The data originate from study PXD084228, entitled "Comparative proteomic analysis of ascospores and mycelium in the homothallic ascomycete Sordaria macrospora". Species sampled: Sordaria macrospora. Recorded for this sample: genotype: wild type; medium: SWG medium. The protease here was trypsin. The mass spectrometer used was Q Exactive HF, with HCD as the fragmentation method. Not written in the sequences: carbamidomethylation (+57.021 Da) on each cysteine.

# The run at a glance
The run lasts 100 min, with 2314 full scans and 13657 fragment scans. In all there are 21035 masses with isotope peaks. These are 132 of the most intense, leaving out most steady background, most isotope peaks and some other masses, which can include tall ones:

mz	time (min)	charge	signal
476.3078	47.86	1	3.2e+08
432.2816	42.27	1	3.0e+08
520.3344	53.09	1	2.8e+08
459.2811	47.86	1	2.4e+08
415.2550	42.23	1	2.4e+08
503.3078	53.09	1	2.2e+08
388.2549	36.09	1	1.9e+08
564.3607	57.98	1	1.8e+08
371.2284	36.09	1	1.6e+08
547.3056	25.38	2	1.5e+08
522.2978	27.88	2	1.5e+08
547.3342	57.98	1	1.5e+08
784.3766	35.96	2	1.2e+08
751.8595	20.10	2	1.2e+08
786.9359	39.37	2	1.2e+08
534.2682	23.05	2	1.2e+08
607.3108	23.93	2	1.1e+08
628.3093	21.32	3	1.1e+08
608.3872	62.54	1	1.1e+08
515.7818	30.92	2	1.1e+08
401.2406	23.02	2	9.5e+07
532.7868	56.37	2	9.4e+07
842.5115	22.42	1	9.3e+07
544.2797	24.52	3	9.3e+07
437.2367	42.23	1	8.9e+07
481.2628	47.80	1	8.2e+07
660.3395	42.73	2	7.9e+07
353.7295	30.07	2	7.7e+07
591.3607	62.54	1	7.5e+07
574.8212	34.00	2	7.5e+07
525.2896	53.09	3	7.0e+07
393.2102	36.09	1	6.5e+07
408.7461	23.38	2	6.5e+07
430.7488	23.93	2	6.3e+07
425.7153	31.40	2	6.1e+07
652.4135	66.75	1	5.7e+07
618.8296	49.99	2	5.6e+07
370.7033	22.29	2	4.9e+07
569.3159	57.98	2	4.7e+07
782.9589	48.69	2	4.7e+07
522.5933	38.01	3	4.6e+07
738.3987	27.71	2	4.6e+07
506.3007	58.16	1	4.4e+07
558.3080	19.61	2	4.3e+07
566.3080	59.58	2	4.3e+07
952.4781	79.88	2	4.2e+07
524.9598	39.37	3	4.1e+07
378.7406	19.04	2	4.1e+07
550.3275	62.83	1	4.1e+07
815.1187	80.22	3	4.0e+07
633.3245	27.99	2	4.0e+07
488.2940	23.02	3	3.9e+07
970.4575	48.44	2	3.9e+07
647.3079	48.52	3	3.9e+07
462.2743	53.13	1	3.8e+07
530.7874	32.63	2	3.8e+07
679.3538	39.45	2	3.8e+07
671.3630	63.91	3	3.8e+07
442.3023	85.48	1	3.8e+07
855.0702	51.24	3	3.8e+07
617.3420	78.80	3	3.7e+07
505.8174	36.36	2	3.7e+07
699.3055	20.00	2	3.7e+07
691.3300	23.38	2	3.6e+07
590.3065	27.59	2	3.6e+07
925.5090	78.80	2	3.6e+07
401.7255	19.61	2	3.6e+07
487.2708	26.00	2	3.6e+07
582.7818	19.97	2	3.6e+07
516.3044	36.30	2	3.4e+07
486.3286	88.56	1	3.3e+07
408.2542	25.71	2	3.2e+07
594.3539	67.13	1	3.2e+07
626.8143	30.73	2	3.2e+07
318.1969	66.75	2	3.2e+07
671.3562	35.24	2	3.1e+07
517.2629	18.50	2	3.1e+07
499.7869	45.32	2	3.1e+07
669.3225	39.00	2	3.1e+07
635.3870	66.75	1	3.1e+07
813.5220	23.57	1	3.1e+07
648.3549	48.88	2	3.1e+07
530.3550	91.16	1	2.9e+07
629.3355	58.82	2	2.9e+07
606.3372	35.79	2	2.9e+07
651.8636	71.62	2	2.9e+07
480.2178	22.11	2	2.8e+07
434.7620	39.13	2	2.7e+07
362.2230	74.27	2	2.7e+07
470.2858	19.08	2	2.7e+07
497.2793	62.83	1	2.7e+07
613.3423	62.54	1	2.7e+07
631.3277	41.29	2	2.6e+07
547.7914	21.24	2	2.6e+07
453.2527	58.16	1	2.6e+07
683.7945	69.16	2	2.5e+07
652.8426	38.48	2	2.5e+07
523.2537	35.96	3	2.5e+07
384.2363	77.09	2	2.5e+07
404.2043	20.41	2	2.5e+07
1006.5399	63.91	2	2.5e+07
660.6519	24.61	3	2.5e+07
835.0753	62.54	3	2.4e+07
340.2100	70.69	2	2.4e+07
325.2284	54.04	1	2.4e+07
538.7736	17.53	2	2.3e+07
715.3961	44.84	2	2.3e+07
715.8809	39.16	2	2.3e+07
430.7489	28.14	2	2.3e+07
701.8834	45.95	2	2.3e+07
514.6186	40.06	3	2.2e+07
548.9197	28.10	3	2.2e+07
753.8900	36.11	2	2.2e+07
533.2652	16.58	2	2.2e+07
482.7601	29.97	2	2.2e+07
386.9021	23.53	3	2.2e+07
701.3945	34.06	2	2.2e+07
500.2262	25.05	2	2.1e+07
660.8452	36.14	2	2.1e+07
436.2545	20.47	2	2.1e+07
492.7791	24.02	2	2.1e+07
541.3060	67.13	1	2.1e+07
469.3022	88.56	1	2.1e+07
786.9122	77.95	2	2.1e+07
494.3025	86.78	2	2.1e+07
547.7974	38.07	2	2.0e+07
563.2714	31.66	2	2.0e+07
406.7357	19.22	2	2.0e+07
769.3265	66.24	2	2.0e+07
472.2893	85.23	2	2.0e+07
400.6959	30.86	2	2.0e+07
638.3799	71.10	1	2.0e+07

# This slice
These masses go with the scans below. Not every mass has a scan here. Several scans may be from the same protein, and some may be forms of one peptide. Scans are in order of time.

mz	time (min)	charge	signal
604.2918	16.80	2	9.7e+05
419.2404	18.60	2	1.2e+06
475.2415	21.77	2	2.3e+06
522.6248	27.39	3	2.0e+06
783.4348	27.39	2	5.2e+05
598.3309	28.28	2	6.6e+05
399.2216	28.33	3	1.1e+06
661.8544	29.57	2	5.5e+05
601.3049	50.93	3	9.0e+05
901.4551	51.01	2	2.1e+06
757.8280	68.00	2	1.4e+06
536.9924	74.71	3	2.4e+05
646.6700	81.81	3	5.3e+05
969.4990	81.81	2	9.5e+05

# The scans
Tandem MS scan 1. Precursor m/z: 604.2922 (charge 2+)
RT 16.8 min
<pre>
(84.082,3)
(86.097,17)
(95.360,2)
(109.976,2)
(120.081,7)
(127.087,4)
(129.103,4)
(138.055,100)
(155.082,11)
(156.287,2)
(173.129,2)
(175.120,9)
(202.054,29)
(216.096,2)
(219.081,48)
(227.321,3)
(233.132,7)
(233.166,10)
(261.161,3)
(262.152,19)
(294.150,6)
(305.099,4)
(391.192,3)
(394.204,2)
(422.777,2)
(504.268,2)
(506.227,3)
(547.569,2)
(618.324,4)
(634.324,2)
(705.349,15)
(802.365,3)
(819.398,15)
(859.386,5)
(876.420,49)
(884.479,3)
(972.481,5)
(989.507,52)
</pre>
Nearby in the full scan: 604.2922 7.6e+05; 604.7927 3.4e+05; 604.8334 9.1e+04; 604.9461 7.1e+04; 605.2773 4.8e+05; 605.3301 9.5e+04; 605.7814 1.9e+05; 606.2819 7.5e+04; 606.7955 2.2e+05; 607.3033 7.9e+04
Ranked matches:
  AM(ox)LGNSNLESR, 99%
Source protein: N-acetyltransferase domain-containing protein (SMACR_01258, A0A8S8ZUM6)
Peaks accounted for: 175.120 [y1] | 262.152 [y2] | 391.192 [y3] | 618.324 [y5] | 705.349 [y6] | 819.398 [y7] | 876.420 [y8] | 989.507 [y9] | 219.081 [b2] | 802.365 [y7-NH3] | 859.386 [y8-NH3] | 972.481 [y9-NH3] | 155.082 [b2-CH4SO] | 86.097 [immonium L/I]

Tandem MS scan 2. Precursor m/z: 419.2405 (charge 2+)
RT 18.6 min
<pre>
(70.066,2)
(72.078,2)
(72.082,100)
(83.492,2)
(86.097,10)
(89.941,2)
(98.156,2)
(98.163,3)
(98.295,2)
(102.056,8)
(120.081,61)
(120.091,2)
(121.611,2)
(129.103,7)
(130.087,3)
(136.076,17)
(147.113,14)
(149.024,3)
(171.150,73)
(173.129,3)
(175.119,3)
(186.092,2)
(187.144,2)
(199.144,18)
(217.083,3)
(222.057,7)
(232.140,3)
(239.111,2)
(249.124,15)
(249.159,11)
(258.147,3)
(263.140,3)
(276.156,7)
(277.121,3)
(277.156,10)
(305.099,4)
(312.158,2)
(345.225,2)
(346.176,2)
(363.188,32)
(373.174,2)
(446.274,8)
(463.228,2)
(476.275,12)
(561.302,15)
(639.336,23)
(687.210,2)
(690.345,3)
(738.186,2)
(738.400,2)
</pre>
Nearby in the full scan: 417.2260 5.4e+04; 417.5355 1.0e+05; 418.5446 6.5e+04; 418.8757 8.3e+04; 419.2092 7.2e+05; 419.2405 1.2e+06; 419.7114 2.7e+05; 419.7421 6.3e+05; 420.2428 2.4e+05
Ranked matches:
  VVYLSEK, 99%
Source protein: N-acetyltransferase domain-containing protein (SMACR_01258, A0A8S8ZUM6)
Peaks accounted for: 147.113 [y1] | 276.156 [y2] | 363.188 [y3] | 476.275 [y4] | 639.336 [y5] | 738.400 [y6] | 199.144 [b2] | 129.103 [y1-H2O] | 130.087 [y1-NH3] | 258.147 [y2-H2O] | 171.150 [a2] | 217.083 [internal SE] | 249.159 [internal YL-CO] | 263.140 [internal VY] | 277.156 [internal YL] | 72.082 [immonium V] | 86.097 [immonium L/I] | 102.056 [immonium E] | 136.076 [immonium Y]
Likely interfering peptide: FEDTIGR, 2+, precursor 419.21. Ions: 175.119 [y1] | 232.140 [y2] | 277.121 [b2] | 345.225 [y3] | 446.274 [y4] | 561.302 [y5] | 690.345 [y6]

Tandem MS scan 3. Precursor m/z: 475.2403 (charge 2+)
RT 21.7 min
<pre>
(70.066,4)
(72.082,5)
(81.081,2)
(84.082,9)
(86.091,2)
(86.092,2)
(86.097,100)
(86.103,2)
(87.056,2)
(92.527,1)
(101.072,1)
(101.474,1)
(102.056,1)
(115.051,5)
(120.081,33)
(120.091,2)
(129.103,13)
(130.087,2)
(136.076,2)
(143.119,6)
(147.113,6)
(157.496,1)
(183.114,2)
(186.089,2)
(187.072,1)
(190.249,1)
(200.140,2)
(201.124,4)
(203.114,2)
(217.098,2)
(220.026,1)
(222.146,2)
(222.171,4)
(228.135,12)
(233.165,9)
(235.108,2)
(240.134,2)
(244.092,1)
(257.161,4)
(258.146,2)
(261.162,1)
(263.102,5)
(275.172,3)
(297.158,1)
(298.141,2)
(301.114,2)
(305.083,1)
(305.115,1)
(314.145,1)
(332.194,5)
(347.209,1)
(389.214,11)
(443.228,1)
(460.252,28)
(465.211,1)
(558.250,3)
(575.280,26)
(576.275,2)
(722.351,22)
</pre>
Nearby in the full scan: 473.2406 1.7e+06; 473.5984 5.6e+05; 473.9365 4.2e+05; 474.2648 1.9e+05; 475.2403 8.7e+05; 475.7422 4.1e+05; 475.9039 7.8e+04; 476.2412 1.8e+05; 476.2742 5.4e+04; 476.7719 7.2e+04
Ranked matches:
  GGLFDAGGQK, 99%
Source protein: N-acetyltransferase domain-containing protein (SMACR_01258, A0A8S8ZUM6)
Peaks accounted for: 147.113 [y1] | 275.172 [y2] | 332.194 [y3] | 389.214 [y4] | 460.252 [y5] | 575.280 [y6] | 722.351 [y7] | 115.051 [b2] | 228.135 [b3] | 129.103 [y1-H2O] | 130.087 [y1-NH3] | 257.161 [y2-H2O] | 258.146 [y2-NH3] | 443.228 [y5-NH3] | 558.250 [y6-NH3] | 87.056 [a2] | 200.140 [a3] | 186.089 [internal GQ] | 187.072 [internal DA] | 233.165 [internal LF-CO] | 235.108 [internal FD-CO] | 244.092 [internal DAG] | 261.162 [internal LF] | 263.102 [internal FD] | 301.114 [internal DAGG] | 314.145 [internal AGGQ] | 84.082 [immonium K-NH3] | 86.097 [immonium L/I] | 101.072 [immonium Q] | 120.081 [immonium F]

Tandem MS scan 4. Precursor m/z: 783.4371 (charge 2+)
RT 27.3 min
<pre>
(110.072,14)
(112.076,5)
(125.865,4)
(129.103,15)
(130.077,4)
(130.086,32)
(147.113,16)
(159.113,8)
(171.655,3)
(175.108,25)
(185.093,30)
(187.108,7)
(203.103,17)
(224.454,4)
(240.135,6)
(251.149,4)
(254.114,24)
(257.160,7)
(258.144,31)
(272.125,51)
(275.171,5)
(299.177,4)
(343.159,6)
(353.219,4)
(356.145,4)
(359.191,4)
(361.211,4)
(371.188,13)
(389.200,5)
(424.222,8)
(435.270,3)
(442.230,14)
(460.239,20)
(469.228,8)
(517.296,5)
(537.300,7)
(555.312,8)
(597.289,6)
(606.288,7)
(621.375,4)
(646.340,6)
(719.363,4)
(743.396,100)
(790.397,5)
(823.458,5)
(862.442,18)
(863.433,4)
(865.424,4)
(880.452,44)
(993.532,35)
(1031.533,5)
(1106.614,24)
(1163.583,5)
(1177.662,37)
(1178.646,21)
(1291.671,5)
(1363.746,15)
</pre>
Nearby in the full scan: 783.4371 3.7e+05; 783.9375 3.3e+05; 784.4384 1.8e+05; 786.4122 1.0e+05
Ranked matches:
  TTSVAIIHPEELQK, 99%
Source protein: N-acetyltransferase domain-containing protein (SMACR_01258, A0A8S8ZUM6)
Peaks accounted for: 147.113 [y1] | 275.171 [y2] | 517.296 [y4] | 646.340 [y5] | 743.396 [y6] | 880.452 [y7] | 993.532 [y8] | 1106.614 [y9] | 1177.662 [y10] | 1363.746 [y12] | 203.103 [b2] | 389.200 [b4] | 460.239 [b5] | 823.458 [b8] | 1291.671 [b12] | 129.103 [y1-H2O] | 130.086 [y1-NH3] | 257.160 [y2-H2O] | 258.144 [y2-NH3] | 862.442 [y7-H2O] | 863.433 [y7-NH3] | 185.093 [b2-H2O] | 272.125 [b3-H2O] | 371.188 [b4-H2O] | 442.230 [b5-H2O] | 555.312 [b6-H2O] | 1031.533 [b10-H2O] | 175.108 [a2] | 159.113 [internal SV-CO] | 187.108 [internal SV] | 251.149 [internal IH] | 356.145 [internal PEE] | 359.191 [internal TSVA] | 435.270 [internal AIIH] | 469.228 [internal PEEL] | 597.289 [internal PEELQ] | 110.072 [immonium H]

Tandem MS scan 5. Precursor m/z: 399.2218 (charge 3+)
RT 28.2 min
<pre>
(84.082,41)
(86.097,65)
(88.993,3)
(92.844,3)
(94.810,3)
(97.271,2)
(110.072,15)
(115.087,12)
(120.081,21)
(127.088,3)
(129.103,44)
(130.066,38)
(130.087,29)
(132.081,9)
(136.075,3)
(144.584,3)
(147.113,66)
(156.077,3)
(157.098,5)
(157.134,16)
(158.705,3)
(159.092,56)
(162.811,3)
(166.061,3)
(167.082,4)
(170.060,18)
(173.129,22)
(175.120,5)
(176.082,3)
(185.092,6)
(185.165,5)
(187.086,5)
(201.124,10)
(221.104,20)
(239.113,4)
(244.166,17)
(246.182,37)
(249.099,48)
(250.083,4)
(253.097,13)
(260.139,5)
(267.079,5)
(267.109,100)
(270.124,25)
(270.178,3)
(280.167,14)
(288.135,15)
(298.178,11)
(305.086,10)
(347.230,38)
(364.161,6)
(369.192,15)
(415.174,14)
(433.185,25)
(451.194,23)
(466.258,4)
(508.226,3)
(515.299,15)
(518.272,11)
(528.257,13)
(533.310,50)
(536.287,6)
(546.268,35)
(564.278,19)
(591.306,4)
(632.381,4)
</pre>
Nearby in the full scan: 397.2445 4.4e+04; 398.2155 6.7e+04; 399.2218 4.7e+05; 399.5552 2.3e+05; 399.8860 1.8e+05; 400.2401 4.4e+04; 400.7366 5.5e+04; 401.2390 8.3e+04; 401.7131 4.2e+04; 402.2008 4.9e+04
Ranked matches:
  EHPSLVWTVK, 99%
Source protein: N-acetyltransferase domain-containing protein (SMACR_01258, A0A8S8ZUM6)
Peaks accounted for: 147.113 [y1] | 246.182 [y2] | 347.230 [y3] | 533.310 [y4] | 632.381 [y5] | 267.109 [b2] | 364.161 [b3] | 451.194 [b4] | 564.278 [b5] | 129.103 [y1-H2O] | 130.087 [y1-NH3] | 515.299 [y4-H2O] | 249.099 [b2-H2O] | 433.185 [b4-H2O] | 546.268 [b5-H2O] | 239.113 [a2] | 536.287 [a5] | 157.098 [internal PS-CO] | 167.082 [internal PS-H2O] | 173.129 [internal SL-CO] | 185.092 [internal PS] | 201.124 [internal SL] | 260.139 [internal WT-CO] | 270.124 [internal WT-H2O] | 280.167 [internal PSL-H2O] | 288.135 [internal WT] | 298.178 [internal PSL] | 84.082 [immonium K-NH3] | 86.097 [immonium L/I] | 110.072 [immonium H] | 159.092 [immonium W]

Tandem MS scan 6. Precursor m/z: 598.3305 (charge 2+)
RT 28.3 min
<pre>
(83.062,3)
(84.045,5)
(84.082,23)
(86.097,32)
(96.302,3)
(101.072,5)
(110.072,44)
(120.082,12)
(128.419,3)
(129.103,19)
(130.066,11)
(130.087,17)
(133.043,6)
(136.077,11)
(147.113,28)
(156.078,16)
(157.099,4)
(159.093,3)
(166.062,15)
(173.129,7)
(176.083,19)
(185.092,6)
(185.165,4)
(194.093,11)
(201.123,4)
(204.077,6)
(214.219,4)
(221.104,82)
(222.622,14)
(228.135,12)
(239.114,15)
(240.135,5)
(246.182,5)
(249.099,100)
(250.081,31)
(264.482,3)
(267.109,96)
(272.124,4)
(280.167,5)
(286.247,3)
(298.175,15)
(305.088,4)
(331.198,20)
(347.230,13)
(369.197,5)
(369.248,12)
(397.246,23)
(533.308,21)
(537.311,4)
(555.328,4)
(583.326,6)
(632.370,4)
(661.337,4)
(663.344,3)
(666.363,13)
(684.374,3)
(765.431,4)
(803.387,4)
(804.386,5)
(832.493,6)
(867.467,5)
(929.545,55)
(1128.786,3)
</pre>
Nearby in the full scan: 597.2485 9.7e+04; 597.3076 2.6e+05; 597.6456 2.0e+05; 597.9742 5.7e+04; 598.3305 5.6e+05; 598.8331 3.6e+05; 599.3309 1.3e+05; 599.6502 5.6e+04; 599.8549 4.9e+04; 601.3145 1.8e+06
Same neutral mass as scan 5, in a different charge state and at about the same time. Shared peaks include scan 5's b2, y1, y2, y3, y4 and y5.
Ranked matches:
  EHPSLVWTVK, 99%
Source protein: N-acetyltransferase domain-containing protein (SMACR_01258, A0A8S8ZUM6)
Peaks accounted for: 147.113 [y1] | 246.182 [y2] | 347.230 [y3] | 533.308 [y4] | 632.370 [y5] | 832.493 [y7] | 929.545 [y8] | 267.109 [b2] | 663.344 [b6] | 129.103 [y1-H2O] | 130.087 [y1-NH3] | 249.099 [b2-H2O] | 239.114 [a2] | 157.099 [internal PS-CO] | 173.129 [internal SL-CO] | 185.092 [internal PS] | 201.123 [internal SL] | 280.167 [internal PSL-H2O] | 298.175 [internal PSL] | 397.246 [internal PSLV] | 583.326 [internal PSLVW] | 684.374 [internal PSLVWT] | 84.045 [immonium E-H2O] | 84.082 [immonium K-NH3] | 86.097 [immonium L/I] | 110.072 [immonium H] | 159.093 [immonium W]

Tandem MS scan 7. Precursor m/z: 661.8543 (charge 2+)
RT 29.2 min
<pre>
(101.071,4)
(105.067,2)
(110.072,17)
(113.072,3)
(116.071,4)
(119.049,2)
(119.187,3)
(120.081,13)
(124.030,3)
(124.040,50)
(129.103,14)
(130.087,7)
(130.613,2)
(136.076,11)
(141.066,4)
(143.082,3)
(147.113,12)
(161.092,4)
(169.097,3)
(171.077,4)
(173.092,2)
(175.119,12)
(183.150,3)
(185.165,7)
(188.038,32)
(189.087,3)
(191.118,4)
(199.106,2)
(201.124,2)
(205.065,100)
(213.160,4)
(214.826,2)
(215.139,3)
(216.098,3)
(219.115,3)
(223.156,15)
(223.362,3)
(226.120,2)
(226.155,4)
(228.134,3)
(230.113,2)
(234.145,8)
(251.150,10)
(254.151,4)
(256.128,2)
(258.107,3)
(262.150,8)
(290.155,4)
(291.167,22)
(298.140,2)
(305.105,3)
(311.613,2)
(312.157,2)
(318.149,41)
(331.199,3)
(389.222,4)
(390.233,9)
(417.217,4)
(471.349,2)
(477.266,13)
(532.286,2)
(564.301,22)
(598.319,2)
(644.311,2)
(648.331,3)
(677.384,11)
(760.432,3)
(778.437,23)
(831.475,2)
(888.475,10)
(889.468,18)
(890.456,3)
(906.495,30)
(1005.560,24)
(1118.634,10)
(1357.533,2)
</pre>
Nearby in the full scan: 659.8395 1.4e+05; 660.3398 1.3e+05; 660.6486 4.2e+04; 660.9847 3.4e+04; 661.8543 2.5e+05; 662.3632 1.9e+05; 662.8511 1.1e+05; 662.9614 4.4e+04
Ranked matches:
  GM(ox)IVQTLSSVGSK, 99%
Source protein: N-acetyltransferase domain-containing protein (SMACR_01258, A0A8S8ZUM6)
Peaks accounted for: 147.113 [y1] | 234.145 [y2] | 291.167 [y3] | 390.233 [y4] | 477.266 [y5] | 564.301 [y6] | 677.384 [y7] | 778.437 [y8] | 906.495 [y9] | 1005.560 [y10] | 1118.634 [y11] | 205.065 [b2] | 318.149 [b3] | 417.217 [b4] | 129.103 [y1-H2O] | 130.087 [y1-NH3] | 888.475 [y9-H2O] | 889.468 [y9-NH3] | 141.066 [b2-CH4SO] | 254.151 [b3-CH4SO] | 290.155 [a3] | 389.222 [a4] | 185.165 [internal IV-CO] | 201.124 [internal LS] | 213.160 [internal IV] | 215.139 [internal TL] | 228.134 [internal VQ] | 230.113 [internal QT] | 101.071 [immonium Q]

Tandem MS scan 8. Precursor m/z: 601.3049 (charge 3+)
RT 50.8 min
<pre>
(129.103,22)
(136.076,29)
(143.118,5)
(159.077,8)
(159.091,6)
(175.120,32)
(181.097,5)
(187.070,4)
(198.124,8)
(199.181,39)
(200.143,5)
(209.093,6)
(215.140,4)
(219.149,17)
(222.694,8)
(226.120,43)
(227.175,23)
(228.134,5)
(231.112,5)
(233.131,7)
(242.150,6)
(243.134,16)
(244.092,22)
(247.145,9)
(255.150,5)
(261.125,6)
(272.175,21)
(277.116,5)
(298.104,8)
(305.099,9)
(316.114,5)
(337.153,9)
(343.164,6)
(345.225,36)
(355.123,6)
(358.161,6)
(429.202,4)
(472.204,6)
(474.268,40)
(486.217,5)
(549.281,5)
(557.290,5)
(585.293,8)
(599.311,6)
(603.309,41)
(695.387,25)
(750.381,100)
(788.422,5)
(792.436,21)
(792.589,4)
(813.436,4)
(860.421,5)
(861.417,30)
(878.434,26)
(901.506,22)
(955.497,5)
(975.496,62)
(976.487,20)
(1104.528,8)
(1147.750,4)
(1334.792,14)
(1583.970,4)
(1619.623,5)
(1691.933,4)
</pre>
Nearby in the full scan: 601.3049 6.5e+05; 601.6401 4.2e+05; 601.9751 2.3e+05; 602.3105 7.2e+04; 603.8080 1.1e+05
Ranked matches:
  LLEDAGVEPQFEEGIR, 99%
Source protein: N-acetyltransferase domain-containing protein (SMACR_01258, A0A8S8ZUM6)
Peaks accounted for: 175.120 [y1] | 345.225 [y3] | 474.268 [y4] | 603.309 [y5] | 750.381 [y6] | 878.434 [y7] | 975.496 [y8] | 1104.528 [y9] | 227.175 [b2] | 599.311 [b6] | 585.293 [y5-H2O] | 860.421 [y7-H2O] | 861.417 [y7-NH3] | 199.181 [a2] | 159.077 [internal DA-CO] | 187.070 [internal DA] | 198.124 [internal PQ-CO] | 215.140 [internal LE-CO] | 226.120 [internal PQ] | 228.134 [internal AGV] | 243.134 [internal LE] | 244.092 [internal DAG] | 277.116 [internal FE] | 298.104 [internal EDA-H2O] | 316.114 [internal EDA] | 343.164 [internal DAGV] | 358.161 [internal LED] | 429.202 [internal LEDA]

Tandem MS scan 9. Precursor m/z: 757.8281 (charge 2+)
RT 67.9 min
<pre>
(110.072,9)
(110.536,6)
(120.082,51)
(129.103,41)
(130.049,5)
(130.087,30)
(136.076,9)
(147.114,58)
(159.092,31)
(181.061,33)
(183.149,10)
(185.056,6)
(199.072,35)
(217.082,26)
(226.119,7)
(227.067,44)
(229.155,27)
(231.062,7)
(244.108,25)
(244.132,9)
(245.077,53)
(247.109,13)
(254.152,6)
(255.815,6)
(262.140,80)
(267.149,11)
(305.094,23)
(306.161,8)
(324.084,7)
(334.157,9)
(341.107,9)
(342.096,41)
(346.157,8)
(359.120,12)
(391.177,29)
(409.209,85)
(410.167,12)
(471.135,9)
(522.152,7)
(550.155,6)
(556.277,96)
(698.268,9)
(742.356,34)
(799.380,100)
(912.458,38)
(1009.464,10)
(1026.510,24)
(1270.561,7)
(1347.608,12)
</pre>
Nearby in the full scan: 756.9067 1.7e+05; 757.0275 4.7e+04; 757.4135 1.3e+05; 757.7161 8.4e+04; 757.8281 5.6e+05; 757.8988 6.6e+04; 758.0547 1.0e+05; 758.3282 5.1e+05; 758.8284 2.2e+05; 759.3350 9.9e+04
Ranked matches:
  EDDENLGWFFDK, 99%
Source protein: N-acetyltransferase domain-containing protein (SMACR_01258, A0A8S8ZUM6)
Peaks accounted for: 147.114 [y1] | 262.140 [y2] | 409.209 [y3] | 556.277 [y4] | 742.356 [y5] | 799.380 [y6] | 912.458 [y7] | 1026.510 [y8] | 245.077 [b2] | 129.103 [y1-H2O] | 130.087 [y1-NH3] | 244.132 [y2-H2O] | 227.067 [b2-H2O] | 342.096 [b3-H2O] | 471.135 [b4-H2O] | 698.268 [b6-H2O] | 217.082 [a2] | 231.062 [internal DD] | 244.108 [internal GW] | 306.161 [internal WF-CO] | 334.157 [internal WF] | 359.120 [internal DEN] | 391.177 [internal GWF] | 120.082 [immonium F] | 159.092 [immonium W]

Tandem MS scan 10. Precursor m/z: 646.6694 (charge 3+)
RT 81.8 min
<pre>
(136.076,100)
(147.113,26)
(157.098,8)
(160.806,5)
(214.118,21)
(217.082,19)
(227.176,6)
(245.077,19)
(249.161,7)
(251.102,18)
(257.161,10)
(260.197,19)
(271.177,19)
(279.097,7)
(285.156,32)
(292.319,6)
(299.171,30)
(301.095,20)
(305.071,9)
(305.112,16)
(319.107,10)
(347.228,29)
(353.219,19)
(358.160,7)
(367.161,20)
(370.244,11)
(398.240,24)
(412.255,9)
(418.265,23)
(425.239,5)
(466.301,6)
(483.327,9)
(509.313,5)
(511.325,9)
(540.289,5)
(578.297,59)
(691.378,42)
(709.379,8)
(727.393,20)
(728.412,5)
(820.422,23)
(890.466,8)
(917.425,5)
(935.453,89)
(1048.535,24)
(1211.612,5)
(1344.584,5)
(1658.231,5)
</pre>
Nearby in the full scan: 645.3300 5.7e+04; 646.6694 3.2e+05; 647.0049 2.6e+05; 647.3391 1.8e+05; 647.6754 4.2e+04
Ranked matches:
  VGGAILTDYLDELCASLK, 99%
Source protein: N-acetyltransferase domain-containing protein (SMACR_01258, A0A8S8ZUM6)
Peaks accounted for: 147.113 [y1] | 260.197 [y2] | 347.228 [y3] | 418.265 [y4] | 578.297 [y5] | 691.378 [y6] | 820.422 [y7] | 935.453 [y8] | 1048.535 [y9] | 1211.612 [y10] | 157.098 [b2] | 214.118 [b3] | 285.156 [b4] | 398.240 [b5] | 511.325 [b6] | 727.393 [b8] | 890.466 [b9] | 709.379 [b8-H2O] | 257.161 [a4] | 370.244 [a5] | 483.327 [a6] | 217.082 [internal TD] | 227.176 [internal IL] | 245.077 [internal DE] | 251.102 [internal DY-CO] | 279.097 [internal DY] | 299.171 [internal GGAI] | 301.095 [internal CAS-H2O] | 319.107 [internal CAS] | 358.160 [internal LDE] | 136.076 [immonium Y]

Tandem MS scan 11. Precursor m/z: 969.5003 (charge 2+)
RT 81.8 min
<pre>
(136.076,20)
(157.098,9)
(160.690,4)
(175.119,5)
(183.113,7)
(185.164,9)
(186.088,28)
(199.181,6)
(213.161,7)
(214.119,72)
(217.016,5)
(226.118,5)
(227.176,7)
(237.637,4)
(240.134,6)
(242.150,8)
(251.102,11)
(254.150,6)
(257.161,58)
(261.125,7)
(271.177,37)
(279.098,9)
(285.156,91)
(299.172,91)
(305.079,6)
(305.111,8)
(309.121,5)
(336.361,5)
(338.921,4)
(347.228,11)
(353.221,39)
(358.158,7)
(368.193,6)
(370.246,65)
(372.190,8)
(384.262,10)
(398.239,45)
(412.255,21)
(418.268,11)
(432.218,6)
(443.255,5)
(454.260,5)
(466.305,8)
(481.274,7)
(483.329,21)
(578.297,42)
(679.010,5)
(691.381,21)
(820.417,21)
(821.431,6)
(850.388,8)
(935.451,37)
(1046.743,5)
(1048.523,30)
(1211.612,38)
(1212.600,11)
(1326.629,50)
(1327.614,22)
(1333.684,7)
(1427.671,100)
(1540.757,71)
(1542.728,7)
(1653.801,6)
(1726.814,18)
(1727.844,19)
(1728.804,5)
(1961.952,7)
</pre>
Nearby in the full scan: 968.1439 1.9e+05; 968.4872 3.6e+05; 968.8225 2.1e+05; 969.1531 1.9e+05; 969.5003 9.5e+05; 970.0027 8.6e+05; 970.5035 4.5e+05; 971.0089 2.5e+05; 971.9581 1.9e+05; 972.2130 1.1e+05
The same neutral mass as scan 10, in a different charge state and at about the same time. Recurring here: that scan's y3, y4, y5, y6, y7, y8, y9 and y10.
Ranked matches:
  VGGAILTDYLDELCASLK, 99%
Source protein: N-acetyltransferase domain-containing protein (SMACR_01258, A0A8S8ZUM6)
Peaks accounted for: 347.228 [y3] | 418.268 [y4] | 578.297 [y5] | 691.381 [y6] | 820.417 [y7] | 935.451 [y8] | 1048.523 [y9] | 1211.612 [y10] | 1326.629 [y11] | 1427.671 [y12] | 1540.757 [y13] | 157.098 [b2] | 214.119 [b3] | 285.156 [b4] | 398.239 [b5] | 257.161 [a4] | 370.246 [a5] | 186.088 [internal GGA] | 199.181 [internal IL-CO] | 227.176 [internal IL] | 242.150 [internal GAI] | 251.102 [internal DY-CO] | 279.098 [internal DY] | 299.172 [internal GGAI] | 136.076 [immonium Y]

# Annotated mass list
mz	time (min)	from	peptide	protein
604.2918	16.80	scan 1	AM(ox)LGNSNLESR	N-acetyltransferase domain-containing protein (A0A8S8ZUM6)
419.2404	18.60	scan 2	VVYLSEK	N-acetyltransferase domain-containing protein (A0A8S8ZUM6)
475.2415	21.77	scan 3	GGLFDAGGQK	N-acetyltransferase domain-containing protein (A0A8S8ZUM6)
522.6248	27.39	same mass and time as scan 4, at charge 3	TTSVAIIHPEELQK	N-acetyltransferase domain-containing protein (A0A8S8ZUM6)
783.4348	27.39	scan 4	TTSVAIIHPEELQK	N-acetyltransferase domain-containing protein (A0A8S8ZUM6)
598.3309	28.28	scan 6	EHPSLVWTVK	N-acetyltransferase domain-containing protein (A0A8S8ZUM6)
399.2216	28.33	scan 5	EHPSLVWTVK	N-acetyltransferase domain-containing protein (A0A8S8ZUM6)
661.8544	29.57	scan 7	GM(ox)IVQTLSSVGSK	N-acetyltransferase domain-containing protein (A0A8S8ZUM6)
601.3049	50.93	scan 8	LLEDAGVEPQFEEGIR	N-acetyltransferase domain-containing protein (A0A8S8ZUM6)
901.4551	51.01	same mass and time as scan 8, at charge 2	LLEDAGVEPQFEEGIR	N-acetyltransferase domain-containing protein (A0A8S8ZUM6)
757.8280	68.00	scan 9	EDDENLGWFFDK	N-acetyltransferase domain-containing protein (A0A8S8ZUM6)
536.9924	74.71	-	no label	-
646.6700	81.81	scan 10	VGGAILTDYLDELCASLK	N-acetyltransferase domain-containing protein (A0A8S8ZUM6)
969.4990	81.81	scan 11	VGGAILTDYLDELCASLK	N-acetyltransferase domain-containing protein (A0A8S8ZUM6)

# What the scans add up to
- Scans 1, 2, 3, 4, 5, 6, 7, 8, 9, 10 and 11: 9 peptides of N-acetyltransferase domain-containing protein (SMACR_01258, A0A8S8ZUM6). These scans cover residues 51-63, 86-103, 125-140, 248-264, 304-317, 429-450 and 486-496 of its 871 residues.